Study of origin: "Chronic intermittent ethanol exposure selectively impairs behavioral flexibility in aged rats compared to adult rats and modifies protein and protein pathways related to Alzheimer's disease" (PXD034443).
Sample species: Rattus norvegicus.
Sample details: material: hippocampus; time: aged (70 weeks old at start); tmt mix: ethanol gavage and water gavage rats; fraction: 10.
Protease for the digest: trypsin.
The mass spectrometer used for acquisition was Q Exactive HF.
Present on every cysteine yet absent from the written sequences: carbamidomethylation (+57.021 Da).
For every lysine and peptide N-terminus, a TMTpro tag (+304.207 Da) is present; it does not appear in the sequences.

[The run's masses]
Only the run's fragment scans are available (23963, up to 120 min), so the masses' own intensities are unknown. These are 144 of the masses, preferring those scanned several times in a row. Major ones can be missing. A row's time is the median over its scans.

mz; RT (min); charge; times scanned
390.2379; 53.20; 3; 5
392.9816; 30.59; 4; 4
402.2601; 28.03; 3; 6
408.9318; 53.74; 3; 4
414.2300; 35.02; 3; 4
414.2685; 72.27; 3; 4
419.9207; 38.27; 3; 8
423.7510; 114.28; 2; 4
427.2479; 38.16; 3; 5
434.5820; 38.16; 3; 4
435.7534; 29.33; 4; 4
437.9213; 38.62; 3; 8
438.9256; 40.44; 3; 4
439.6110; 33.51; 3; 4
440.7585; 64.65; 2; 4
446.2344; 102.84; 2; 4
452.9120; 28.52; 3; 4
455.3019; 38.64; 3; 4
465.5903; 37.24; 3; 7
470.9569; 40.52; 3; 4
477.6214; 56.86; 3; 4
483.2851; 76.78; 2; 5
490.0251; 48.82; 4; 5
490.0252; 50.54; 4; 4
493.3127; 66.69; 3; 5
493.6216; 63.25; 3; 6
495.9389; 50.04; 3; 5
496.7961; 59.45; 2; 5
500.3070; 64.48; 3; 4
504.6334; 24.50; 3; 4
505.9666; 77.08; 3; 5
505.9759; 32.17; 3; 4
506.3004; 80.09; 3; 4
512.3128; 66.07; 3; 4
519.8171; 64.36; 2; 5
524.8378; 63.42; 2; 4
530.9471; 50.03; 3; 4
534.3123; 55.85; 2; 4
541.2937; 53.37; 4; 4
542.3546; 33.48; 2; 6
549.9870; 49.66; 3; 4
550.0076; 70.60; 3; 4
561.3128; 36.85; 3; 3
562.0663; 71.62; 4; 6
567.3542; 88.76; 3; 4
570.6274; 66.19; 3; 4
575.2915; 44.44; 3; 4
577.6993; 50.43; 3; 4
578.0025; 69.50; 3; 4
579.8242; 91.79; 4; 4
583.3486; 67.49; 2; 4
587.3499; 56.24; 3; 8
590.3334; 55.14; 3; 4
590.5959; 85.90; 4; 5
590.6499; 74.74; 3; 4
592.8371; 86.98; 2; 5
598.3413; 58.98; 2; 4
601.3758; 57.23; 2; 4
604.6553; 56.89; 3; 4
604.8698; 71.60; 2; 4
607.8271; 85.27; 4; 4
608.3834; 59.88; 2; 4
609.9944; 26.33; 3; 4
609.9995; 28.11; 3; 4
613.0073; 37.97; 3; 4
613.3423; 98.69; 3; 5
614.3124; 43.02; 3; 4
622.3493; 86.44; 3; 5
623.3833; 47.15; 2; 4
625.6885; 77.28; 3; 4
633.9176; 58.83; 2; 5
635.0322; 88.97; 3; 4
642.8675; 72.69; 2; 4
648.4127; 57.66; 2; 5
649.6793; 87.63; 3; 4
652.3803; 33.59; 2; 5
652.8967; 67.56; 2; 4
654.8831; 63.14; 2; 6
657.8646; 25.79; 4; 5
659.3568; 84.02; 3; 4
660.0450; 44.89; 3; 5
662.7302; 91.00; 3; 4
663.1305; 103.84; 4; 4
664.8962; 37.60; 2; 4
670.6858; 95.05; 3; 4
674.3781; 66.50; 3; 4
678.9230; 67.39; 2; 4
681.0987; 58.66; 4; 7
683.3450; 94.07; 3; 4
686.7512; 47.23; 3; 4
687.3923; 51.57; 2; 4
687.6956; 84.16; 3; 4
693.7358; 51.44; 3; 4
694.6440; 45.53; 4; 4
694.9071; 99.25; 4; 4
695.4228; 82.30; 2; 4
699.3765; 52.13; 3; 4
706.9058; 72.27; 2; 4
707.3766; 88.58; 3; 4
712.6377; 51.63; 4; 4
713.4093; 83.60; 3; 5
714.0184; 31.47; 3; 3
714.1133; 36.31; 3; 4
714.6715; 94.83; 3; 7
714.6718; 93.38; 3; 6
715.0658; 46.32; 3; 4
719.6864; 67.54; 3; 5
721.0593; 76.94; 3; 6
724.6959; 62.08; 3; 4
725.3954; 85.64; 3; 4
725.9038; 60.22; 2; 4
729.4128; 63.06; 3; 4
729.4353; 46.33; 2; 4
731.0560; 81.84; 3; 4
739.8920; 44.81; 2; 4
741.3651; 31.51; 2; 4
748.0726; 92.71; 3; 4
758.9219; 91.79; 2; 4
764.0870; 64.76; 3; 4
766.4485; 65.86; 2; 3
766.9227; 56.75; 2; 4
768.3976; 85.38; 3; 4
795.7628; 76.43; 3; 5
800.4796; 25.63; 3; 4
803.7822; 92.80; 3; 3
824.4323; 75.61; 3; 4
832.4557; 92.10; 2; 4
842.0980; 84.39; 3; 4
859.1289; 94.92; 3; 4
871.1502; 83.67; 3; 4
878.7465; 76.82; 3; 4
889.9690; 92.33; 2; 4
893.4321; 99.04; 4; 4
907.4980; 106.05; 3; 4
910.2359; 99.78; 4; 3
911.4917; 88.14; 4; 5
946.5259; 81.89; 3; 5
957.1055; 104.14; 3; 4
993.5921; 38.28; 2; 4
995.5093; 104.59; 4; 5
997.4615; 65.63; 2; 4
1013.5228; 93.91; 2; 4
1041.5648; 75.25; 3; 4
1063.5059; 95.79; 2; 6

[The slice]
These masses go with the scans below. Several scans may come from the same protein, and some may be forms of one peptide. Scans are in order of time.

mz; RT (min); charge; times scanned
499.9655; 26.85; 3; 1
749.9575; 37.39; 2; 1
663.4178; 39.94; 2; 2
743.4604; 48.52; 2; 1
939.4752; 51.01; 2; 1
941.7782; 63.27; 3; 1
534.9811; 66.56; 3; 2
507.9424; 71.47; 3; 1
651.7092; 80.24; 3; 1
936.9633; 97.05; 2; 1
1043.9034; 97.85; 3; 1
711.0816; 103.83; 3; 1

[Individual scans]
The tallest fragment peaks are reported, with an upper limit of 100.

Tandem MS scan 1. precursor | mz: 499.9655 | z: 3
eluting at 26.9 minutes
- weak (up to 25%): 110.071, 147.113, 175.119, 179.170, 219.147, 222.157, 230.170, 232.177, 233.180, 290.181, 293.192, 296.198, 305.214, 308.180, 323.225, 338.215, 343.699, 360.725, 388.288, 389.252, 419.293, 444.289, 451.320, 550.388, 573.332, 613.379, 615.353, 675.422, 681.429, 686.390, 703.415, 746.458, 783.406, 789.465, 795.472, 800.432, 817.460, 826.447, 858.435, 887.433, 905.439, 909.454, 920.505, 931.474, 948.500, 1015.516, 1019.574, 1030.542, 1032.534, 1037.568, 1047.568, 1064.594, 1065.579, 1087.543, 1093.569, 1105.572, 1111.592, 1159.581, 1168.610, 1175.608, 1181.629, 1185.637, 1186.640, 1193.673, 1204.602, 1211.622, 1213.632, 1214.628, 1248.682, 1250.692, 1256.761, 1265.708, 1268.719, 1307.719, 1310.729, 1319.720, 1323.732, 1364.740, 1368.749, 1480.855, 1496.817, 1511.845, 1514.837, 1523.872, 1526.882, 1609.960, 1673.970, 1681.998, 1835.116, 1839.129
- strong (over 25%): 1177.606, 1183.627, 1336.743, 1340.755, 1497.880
Likeliest peptide: RGNANMVK (0.99)
Source protein: Ankyrin-3 (Ank3, O70511)
Peak assignments:
- 305.214: whole tag
- 308.180: b3-17^2
- 343.699: b4-17^2
- 451.320: y1
- 550.388: y2
- 615.353: b3-17
- 675.422: a4
- 681.429: y3
- 686.390: b4-17
- 703.415: b4
- 789.465: a5
- 795.472: y4
- 800.432: b5-17
- 817.460: b5
- 920.505: a6
- 931.474: b6-17
- 948.500: b6
- 1019.574: a7
- 1030.542: b7-17
- 1037.568: y7
- 1047.568: b7
- 1497.880: precursor

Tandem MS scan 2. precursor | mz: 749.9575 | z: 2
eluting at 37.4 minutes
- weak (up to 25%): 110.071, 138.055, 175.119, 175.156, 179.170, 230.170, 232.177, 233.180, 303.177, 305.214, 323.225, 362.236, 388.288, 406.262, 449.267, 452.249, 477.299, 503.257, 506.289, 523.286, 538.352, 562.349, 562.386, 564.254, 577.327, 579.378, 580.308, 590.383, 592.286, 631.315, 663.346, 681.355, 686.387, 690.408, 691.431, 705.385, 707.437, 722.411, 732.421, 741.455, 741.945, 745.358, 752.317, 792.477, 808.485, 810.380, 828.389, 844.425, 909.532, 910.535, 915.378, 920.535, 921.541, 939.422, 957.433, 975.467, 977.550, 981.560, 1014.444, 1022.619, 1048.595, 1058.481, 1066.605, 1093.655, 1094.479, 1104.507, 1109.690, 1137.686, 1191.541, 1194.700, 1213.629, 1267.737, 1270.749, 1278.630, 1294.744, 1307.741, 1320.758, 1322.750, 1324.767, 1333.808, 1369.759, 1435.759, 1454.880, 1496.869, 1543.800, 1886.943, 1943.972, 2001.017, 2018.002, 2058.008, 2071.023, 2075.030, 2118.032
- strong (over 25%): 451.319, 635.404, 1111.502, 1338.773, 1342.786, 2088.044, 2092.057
Likeliest peptide: TALTTQQK (0.90)
Source protein: Acyl-protein thioesterase 1 (Lypla1, P70470)
Peak assignments:
- 305.214: whole tag
- 406.262: b1
- 451.319: y1
- 477.299: b2
- 562.349: y2-17
- 562.386: a3
- 579.378: y2
- 590.383: b3
- 690.408: y3-17
- 691.431: b4
- 707.437: y3
- 792.477: b5
- 808.485: y4
- 909.532: y5
- 920.535: b6
- 1022.619: y6
- 1048.595: b7
- 1093.655: y7

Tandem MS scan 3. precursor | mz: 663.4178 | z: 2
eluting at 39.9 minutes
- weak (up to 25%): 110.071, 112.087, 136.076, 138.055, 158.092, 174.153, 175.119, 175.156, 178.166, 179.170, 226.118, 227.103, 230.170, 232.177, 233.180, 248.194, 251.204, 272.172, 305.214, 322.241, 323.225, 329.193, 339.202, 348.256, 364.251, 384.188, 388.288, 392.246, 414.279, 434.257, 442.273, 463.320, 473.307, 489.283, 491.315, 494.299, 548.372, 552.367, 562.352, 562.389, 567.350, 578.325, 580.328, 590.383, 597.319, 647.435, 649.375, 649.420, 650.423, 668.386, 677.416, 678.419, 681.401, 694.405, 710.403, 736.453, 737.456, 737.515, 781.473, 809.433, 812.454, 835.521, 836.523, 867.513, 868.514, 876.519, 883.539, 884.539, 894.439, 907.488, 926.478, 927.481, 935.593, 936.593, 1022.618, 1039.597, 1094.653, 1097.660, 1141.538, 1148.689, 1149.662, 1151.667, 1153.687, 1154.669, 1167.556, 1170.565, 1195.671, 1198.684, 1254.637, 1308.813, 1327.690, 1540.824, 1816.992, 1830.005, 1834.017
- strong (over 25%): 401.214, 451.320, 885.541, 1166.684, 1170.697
Likeliest peptide: SVVSPTK (0.99)
Source protein: Ankyrin-3 (Ank3, O70511)
Peak assignments:
- 305.214: whole tag
- 364.251: a1
- 392.246: b1
- 451.320: y1
- 463.320: a2
- 473.307: b2-18
- 491.315: b2
- 552.367: y2
- 562.389: a3
- 590.383: b3
- 649.420: y3
- 677.416: b4
- 736.453: y4
- 835.521: y5

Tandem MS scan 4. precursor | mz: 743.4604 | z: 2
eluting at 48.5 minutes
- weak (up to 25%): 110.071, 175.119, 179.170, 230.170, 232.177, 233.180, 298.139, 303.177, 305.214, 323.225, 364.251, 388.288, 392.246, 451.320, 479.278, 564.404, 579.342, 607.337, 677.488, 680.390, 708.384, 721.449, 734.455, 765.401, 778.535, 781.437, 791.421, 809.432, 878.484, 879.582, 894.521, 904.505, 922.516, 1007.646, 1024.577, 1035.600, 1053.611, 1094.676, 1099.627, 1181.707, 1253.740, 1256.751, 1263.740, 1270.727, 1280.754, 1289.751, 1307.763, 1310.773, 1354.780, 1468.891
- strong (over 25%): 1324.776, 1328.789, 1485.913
Likeliest peptide: SSQTTLLK (0.99)
Source protein: Receptor expression-enhancing protein 6 (Reep6, Q5XI60)
Peak assignments:
- 305.214: whole tag
- 364.251: a1
- 392.246: b1
- 451.320: y1
- 479.278: b2
- 564.404: y2
- 579.342: a3
- 607.337: b3
- 677.488: y3
- 680.390: a4
- 708.384: b4
- 734.455: precursor-18^2
- 778.535: y4
- 781.437: a5
- 791.421: b5-18
- 809.432: b5
- 879.582: y5
- 894.521: a6
- 904.505: b6-18
- 922.516: b6
- 1007.646: y6
- 1035.600: b7
- 1094.676: y7
- 1485.913: precursor

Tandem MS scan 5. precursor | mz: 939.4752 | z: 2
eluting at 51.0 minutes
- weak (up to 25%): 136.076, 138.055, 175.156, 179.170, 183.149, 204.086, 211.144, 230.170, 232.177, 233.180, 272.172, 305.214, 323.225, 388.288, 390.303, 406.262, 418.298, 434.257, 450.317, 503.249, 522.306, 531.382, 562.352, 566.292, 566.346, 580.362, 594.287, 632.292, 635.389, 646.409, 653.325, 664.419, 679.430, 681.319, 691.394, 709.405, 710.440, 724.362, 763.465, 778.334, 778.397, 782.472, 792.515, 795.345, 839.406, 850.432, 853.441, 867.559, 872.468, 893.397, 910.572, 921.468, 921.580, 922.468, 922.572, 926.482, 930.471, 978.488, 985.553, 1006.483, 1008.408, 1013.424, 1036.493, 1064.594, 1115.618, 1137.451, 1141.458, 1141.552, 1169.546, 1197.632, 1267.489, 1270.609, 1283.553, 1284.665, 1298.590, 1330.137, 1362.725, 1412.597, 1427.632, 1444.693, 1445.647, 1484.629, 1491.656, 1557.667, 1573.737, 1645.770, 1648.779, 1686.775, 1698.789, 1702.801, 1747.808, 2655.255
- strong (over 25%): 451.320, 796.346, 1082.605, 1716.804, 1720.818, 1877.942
Likeliest peptide: ECSDPLYEEK (0.99)
Source protein: Thrombospondin type-1 domain-containing protein 7A (Thsd7a, F1MA97)
Peak assignments:
- 136.076: imm. Y
- 183.149: internal PL-28
- 211.144: internal PL
- 305.214: whole tag
- 406.262: a1
- 434.257: b1
- 451.320: y1
- 503.249: internal PLYE
- 562.352: y2-18
- 566.292: a2
- 580.362: y2
- 594.287: b2
- 632.292: internal PLYEE
- 653.325: a3
- 681.319: b3
- 691.394: y3-18
- 709.405: y3
- 778.334: b4-18
- 796.346: b4
- 872.468: y4
- 893.397: b5
- 930.471: precursor-18^2
- 978.488: a6
- 985.553: y5
- 1006.483: b6
- 1064.594: y6-18
- 1082.605: y6
- 1141.552: a7
- 1169.546: b7
- 1197.632: y7
- 1284.665: y8
- 1298.590: b8
- 1427.632: b9
- 1444.693: y9
- 1877.942: precursor

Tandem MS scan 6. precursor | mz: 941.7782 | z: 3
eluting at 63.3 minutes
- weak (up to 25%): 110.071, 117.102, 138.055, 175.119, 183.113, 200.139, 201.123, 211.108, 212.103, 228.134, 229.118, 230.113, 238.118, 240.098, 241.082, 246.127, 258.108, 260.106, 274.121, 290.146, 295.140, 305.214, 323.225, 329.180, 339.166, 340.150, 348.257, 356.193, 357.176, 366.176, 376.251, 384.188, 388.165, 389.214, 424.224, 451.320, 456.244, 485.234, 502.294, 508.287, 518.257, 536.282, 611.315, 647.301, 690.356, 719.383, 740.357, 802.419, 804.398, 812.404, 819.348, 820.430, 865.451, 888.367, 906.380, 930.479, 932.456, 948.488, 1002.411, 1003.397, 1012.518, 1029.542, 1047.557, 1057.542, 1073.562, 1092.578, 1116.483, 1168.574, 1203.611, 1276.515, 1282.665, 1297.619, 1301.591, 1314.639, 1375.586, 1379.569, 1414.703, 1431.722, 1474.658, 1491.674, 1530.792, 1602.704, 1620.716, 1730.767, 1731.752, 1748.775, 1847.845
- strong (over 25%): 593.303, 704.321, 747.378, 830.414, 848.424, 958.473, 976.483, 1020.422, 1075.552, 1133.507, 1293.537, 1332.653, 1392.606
Likeliest peptide: ACGPGTQVQEVVCINSDGEEVDR (0.99)
Source protein: Thrombospondin type-1 domain-containing protein 7A (Thsd7a, F1MA97)
Peak assignments:
- 175.119: y1
- 200.139: internal QV-28
- 201.123: internal EV-28
- 211.108: internal EV-18
- 212.103: internal GPG
- 228.134: internal QV
- 229.118: internal EV
- 230.113: internal TQ
- 240.098: internal QE-18
- 246.127: internal CI-28
- 258.108: internal QE
- 260.106: internal VC
- 274.121: internal CI
- 290.146: y2
- 305.214: whole tag
- 329.180: internal TQV
- 339.166: internal VQE-18
- 348.257: a1
- 356.193: internal QVQ
- 357.176: internal VQE
- 376.251: b1
- 384.188: internal PGTQ
- 388.165: internal CIN
- 389.214: y3
- 456.244: internal VQEV
- 485.234: internal QVQE
- 508.287: a2
- 518.257: y4
- 536.282: b2
- 593.303: b3
- 611.315: internal PGTQVQ
- 647.301: y5
- 690.356: b4
- 704.321: y6
- 719.383: a5
- 747.378: b5
- 819.348: y7
- 820.430: a6
- 830.414: b6-18
- 848.424: b6
- 888.367: y8-18
- 906.380: y8
- 948.488: a7
- 958.473: b7-18
- 976.483: b7
- 1002.411: y9-18
- 1003.397: y9-17
- 1020.422: y9
- 1047.557: a8
- 1057.542: b8-18
- 1075.552: b8
- 1116.483: y10-17
- 1133.507: y10
- 1203.611: b9
- 1276.515: y11-17
- 1293.537: y11
- 1314.639: b10-18
- 1332.653: b10
- 1375.586: y12-17
- 1392.606: y12
- 1414.703: b11-17
- 1431.722: b11
- 1474.658: y13-17
- 1491.674: y13
- 1530.792: b12
- 1602.704: y14-18
- 1620.716: y14
- 1730.767: y15-18
- 1731.752: y15-17
- 1748.775: y15
- 1847.845: y16

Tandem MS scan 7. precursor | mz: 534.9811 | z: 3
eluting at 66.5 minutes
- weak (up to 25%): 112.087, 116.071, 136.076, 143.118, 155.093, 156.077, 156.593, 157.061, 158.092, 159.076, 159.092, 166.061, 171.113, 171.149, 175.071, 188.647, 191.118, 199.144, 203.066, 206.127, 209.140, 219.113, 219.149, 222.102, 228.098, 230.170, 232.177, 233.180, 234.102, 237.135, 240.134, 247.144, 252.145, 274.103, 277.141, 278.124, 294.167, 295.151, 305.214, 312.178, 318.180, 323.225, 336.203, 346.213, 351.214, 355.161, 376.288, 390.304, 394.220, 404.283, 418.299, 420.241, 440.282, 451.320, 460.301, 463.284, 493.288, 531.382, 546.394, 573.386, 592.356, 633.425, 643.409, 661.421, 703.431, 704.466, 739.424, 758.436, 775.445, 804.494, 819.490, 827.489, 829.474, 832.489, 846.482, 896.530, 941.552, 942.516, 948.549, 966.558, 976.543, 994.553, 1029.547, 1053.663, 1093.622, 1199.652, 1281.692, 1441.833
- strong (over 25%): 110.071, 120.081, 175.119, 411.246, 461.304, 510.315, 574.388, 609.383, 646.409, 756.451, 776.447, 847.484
Likeliest peptide: VGLSDAFVVVHR (0.99)
Source protein: Plexin domain containing 2 (Plxdc2, A0ABK0LUU7)
Peak assignments:
- 110.071: imm. H
- 112.087: imm. R-17
- 120.081: imm. F
- 143.118: internal GL-28
- 156.593: y2^2
- 158.092: y1-17
- 171.113: internal GL
- 171.149: internal VV-28
- 175.071: internal SD-28
- 175.119: y1
- 191.118: internal AF-28
- 199.144: internal VV
- 203.066: internal SD
- 206.127: y3^2
- 209.140: internal VH-28
- 219.113: internal AF
- 219.149: internal FV-28
- 237.135: internal VH
- 247.144: internal FV
- 274.103: internal SDA
- 294.167: y2-18
- 295.151: y2-17
- 305.214: whole tag
- 312.178: y2
- 318.180: internal AFV
- 336.203: internal VVH
- 346.213: internal FVV
- 376.288: a1
- 394.220: y3-17
- 404.283: b1
- 411.246: y3
- 461.304: b2
- 493.288: y4-17
- 510.315: y4
- 546.394: a3
- 574.388: b3
- 592.356: y5-17
- 609.383: y5
- 633.425: a4
- 643.409: b4-18
- 661.421: b4
- 739.424: y6-17
- 756.451: y6
- 758.436: b5-18
- 776.447: b5
- 819.490: a6
- 827.489: y7
- 829.474: b6-18
- 847.484: b6
- 942.516: y8
- 966.558: a7
- 976.543: b7-18
- 994.553: b7
- 1029.547: y9
- 1093.622: b8
- 1199.652: y11

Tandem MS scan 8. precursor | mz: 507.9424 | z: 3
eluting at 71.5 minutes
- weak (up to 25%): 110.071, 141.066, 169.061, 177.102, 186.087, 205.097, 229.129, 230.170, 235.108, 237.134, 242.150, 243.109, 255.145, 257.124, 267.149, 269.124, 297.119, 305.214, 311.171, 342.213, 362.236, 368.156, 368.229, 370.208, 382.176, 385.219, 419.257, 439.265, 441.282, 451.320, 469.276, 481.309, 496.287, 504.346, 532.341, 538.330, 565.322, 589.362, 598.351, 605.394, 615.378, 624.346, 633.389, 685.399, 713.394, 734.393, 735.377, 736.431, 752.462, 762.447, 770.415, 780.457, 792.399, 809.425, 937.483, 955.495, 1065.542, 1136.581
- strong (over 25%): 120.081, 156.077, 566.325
Likeliest peptide: GFGFGQGAGALVH (0.98)
Source protein: Cysteine and glycine-rich protein 1 (Csrp1, P47875)
Peak assignments:
- 110.071: imm. H
- 120.081: imm. F
- 156.077: y1
- 177.102: internal FG-28
- 186.087: internal GQ
- 205.097: internal FG
- 237.134: y2-18
- 242.150: internal GAL
- 243.109: internal GQG
- 255.145: y2
- 257.124: internal QGA
- 305.214: whole tag
- 362.236: b1
- 368.229: y3
- 439.265: y4
- 481.309: a2
- 496.287: y5
- 538.330: a3
- 566.325: b3
- 624.346: y7
- 685.399: a4
- 713.394: b4
- 735.377: y8-17
- 770.415: b5
- 792.399: y9-17
- 809.425: y9
- 937.483: b7-18
- 955.495: b7
- 1065.542: b9-18
- 1136.581: b10-18

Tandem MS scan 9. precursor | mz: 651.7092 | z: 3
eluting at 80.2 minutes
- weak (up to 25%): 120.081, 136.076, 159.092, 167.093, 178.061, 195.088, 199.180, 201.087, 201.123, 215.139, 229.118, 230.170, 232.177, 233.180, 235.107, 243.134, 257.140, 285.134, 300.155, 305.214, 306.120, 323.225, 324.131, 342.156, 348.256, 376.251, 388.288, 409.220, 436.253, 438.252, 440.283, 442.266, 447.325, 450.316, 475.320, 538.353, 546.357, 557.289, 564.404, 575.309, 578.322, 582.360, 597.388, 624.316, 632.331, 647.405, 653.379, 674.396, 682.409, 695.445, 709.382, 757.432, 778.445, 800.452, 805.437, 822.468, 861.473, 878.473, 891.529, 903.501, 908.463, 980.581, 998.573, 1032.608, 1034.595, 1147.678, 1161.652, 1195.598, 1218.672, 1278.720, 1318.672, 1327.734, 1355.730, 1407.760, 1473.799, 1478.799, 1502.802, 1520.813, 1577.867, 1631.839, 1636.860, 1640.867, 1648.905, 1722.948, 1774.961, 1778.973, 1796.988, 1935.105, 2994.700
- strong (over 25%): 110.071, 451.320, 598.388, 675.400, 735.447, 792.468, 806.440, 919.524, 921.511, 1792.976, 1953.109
Likeliest peptide: AVAEMILEGHFK (0.99)
Source protein: FAD-dependent oxidoreductase domain-containing protein 1 (Foxred1, A6JYJ8)
Peak assignments:
- 110.071: imm. H
- 120.081: imm. F
- 167.093: internal GH-28
- 195.088: internal GH
- 201.087: internal AE
- 215.139: internal LE-28
- 243.134: internal LE
- 257.140: internal HF-28
- 285.134: internal HF
- 300.155: internal VAE
- 305.214: whole tag
- 306.120: internal EGH-18
- 324.131: internal EGH
- 342.156: internal GHF
- 348.256: a1
- 376.251: b1
- 447.325: a2
- 451.320: y1
- 475.320: b2
- 546.357: b3
- 598.388: y2
- 647.405: a4
- 675.400: b4
- 735.447: y3
- 778.445: a5
- 792.468: y4
- 806.440: b5
- 891.529: a6
- 903.501: y5-18
- 919.524: b6
- 921.511: y5
- 1032.608: b7
- 1034.595: y6
- 1147.678: y7
- 1161.652: b8
- 1218.672: b9
- 1278.720: y8
- 1327.734: a10
- 1355.730: b10
- 1407.760: y9
- 1478.799: y10
- 1502.802: b11
- 1577.867: y11
- 1953.109: precursor

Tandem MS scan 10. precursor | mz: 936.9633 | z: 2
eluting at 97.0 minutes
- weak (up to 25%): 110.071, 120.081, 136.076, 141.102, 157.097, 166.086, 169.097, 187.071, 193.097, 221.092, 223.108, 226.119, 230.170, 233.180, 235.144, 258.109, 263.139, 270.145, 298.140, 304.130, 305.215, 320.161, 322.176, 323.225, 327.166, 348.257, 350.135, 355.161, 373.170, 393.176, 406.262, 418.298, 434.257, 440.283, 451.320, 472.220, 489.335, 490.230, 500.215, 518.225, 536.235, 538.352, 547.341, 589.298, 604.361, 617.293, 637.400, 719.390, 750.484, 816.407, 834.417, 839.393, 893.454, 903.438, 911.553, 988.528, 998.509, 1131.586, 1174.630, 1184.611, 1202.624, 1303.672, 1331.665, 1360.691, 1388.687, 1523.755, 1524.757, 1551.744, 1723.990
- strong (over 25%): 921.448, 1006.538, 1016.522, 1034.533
Likeliest peptide: ELGDDSLPAEGYVGF (0.99)
Source protein: Ankyrin-3 (Ank3, O70511)
Peak assignments:
- 120.081: imm. F
- 136.076: imm. Y
- 141.102: internal PA-28
- 157.097: internal VG
- 166.086: y1
- 169.097: internal PA
- 187.071: internal EG
- 193.097: internal GY-28
- 221.092: internal GY
- 223.108: y2
- 235.144: internal YV-28
- 258.109: internal AEG
- 263.139: internal YV
- 298.140: internal PAE
- 305.215: whole tag
- 320.161: internal GYV
- 322.176: y3
- 350.135: internal EGY
- 355.161: internal PAEG
- 406.262: a1
- 434.257: b1
- 518.225: internal PAEGY
- 547.341: b2
- 604.361: b3
- 617.293: internal PAEGYV
- 719.390: b4
- 816.407: b5-18
- 834.417: b5
- 839.393: y8
- 893.454: a6
- 903.438: b6-18
- 921.448: b6
- 1006.538: a7
- 1016.522: b7-18
- 1034.533: b7
- 1131.586: b8
- 1174.630: a9
- 1184.611: b9-18
- 1202.624: b9
- 1303.672: a10
- 1331.665: b10
- 1360.691: a11
- 1388.687: b11
- 1523.755: a12
- 1524.757: a12 iso1
- 1551.744: b12

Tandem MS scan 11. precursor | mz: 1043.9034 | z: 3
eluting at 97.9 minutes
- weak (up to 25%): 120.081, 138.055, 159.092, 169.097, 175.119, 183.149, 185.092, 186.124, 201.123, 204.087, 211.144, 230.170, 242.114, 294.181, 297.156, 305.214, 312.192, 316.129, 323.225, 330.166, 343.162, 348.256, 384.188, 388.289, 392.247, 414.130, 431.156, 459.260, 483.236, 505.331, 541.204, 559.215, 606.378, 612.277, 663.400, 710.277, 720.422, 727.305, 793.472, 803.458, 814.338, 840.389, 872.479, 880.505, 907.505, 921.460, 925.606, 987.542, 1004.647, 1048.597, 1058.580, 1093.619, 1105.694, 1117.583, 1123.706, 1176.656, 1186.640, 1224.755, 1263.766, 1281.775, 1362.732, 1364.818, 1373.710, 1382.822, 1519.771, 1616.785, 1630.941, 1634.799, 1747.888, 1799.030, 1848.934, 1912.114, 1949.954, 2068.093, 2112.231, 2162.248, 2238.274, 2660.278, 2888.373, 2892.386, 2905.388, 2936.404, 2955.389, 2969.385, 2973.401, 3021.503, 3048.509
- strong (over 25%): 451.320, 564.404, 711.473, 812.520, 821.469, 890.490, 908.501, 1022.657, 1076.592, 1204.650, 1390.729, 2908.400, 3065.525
Likeliest peptide: SITGGTSPAQWEDITGTTPLTFIK (0.99)
Source protein: Ankyrin-3 (Ank3, O70511)
Peak assignments:
- 120.081: imm. F
- 159.092: imm. W
- 169.097: internal PA
- 183.149: internal PL-28
- 185.092: internal SP
- 211.144: internal PL
- 294.181: internal TPL-18
- 297.156: internal PAQ
- 305.214: whole tag
- 312.192: internal TPL
- 316.129: internal WE
- 330.166: internal DIT
- 343.162: internal GTSP
- 384.188: internal SPAQ
- 392.247: b1
- 431.156: internal WED
- 451.320: y1
- 459.260: internal PLTF
- 483.236: internal PAQW
- 505.331: b2
- 559.215: internal QWED
- 564.404: y2
- 606.378: b3
- 612.277: internal PAQWE
- 663.400: b4
- 711.473: y3
- 720.422: b5
- 727.305: internal PAQWED
- 793.472: a6
- 803.458: b6-18
- 812.520: y4
- 821.469: b6
- 880.505: a7
- 890.490: b7-18
- 908.501: b7
- 925.606: y5
- 987.542: b8-18
- 1004.647: y6-18
- 1022.657: y6
- 1048.597: a9
- 1058.580: b9-18
- 1076.592: b9
- 1105.694: y7-18
- 1123.706: y7
- 1176.656: a10
- 1186.640: b10-18
- 1204.650: b10
- 1224.755: y8
- 1263.766: y9-18
- 1281.775: y9
- 1362.732: a11
- 1364.818: y10-18
- 1373.710: b11-17
- 1382.822: y10
- 1390.729: b11
- 1519.771: b12
- 1616.785: b13-18
- 1634.799: b13
- 1747.888: b14
- 1848.934: b15

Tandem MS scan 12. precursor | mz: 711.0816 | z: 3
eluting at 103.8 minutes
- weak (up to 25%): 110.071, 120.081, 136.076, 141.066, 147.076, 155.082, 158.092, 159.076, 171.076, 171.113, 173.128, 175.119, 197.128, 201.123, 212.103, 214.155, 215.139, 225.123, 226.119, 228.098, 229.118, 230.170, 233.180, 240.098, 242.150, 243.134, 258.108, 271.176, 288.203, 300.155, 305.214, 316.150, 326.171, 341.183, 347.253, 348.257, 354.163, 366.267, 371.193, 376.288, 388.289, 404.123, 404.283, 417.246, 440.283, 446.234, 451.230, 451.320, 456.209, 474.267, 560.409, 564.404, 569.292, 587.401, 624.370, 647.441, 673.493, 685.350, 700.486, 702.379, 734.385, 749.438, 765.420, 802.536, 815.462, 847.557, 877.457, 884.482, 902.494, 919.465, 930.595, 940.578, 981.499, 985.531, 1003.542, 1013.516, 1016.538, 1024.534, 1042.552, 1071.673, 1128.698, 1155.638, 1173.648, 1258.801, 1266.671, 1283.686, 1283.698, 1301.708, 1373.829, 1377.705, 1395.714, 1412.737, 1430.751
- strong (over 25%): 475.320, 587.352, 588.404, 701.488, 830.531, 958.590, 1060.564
Likeliest peptide: VALLEQLGTSLDLGELR (0.99)
Source protein: Zinc finger, matrin type 4 (Zmat4, B4F7C6)
Peak assignments:
- 141.066: internal GT-18
- 158.092: y1-17
- 159.076: internal GT
- 171.113: internal LG
- 173.128: internal SL-28
- 175.119: y1
- 201.123: internal SL
- 214.155: internal QL-28
- 215.139: internal LE-28
- 225.123: internal LE-18
- 229.118: internal LD
- 240.098: internal EQ-18
- 242.150: internal QL
- 243.134: internal LE
- 258.108: internal EQ
- 271.176: y2-17
- 288.203: y2
- 300.155: internal LGE
- 305.214: whole tag
- 316.150: internal SLD
- 371.193: internal LEQ
- 376.288: a1
- 404.283: b1
- 417.246: y3
- 474.267: y4
- 475.320: b2
- 560.409: a3
- 587.352: y5
- 588.404: b3
- 673.493: a4
- 685.350: y6-17
- 701.488: b4
- 702.379: y6
- 802.536: a5
- 815.462: y7
- 830.531: b5
- 884.482: y8-18
- 902.494: y8
- 930.595: a6
- 940.578: b6-18
- 958.590: b6
- 985.531: y9-18
- 1003.542: y9
- 1042.552: y10-18
- 1060.564: y10
- 1071.673: b7
- 1128.698: b8
- 1155.638: y11-18
- 1173.648: y11
- 1283.698: y12-18
- 1301.708: y12
- 1412.737: y13-18
- 1430.751: y13

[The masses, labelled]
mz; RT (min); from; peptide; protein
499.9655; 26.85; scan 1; RGNANMVK; Ank3
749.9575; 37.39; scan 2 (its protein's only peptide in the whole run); TALTTQQK; Lypla1 (rests on one peptide)
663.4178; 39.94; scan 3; SVVSPTK; Ank3
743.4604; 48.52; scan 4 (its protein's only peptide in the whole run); SSQTTLLK; Reep6 (rests on one peptide)
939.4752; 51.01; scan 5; ECSDPLYEEK; Thsd7a
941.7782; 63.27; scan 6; ACGPGTQVQEVVCINSDGEEVDR; Thsd7a
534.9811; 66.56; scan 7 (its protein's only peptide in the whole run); VGLSDAFVVVHR; Plxdc2 (rests on one peptide)
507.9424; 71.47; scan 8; GFGFGQGAGALVH; Csrp1
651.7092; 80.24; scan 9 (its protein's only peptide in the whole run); AVAEMILEGHFK; Foxred1 (rests on one peptide)
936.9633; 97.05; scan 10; ELGDDSLPAEGYVGF; Ank3
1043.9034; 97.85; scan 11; SITGGTSPAQWEDITGTTPLTFIK; Ank3
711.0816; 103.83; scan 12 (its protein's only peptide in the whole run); VALLEQLGTSLDLGELR; Zmat4 (rests on one peptide)

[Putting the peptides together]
- Scans 1, 3, 10 and 11: 4 peptides of Ankyrin-3 (Ank3, O70511). These scans cover residues 286-293, 899-913, 1255-1278 and 1676-1682 of its 2622 residues.
- Scans 5 and 6: 2 peptides of Thrombospondin type-1 domain-containing protein 7A (Thsd7a, F1MA97). These scans cover residues 580-602 and 802-811 of its 1645 residues.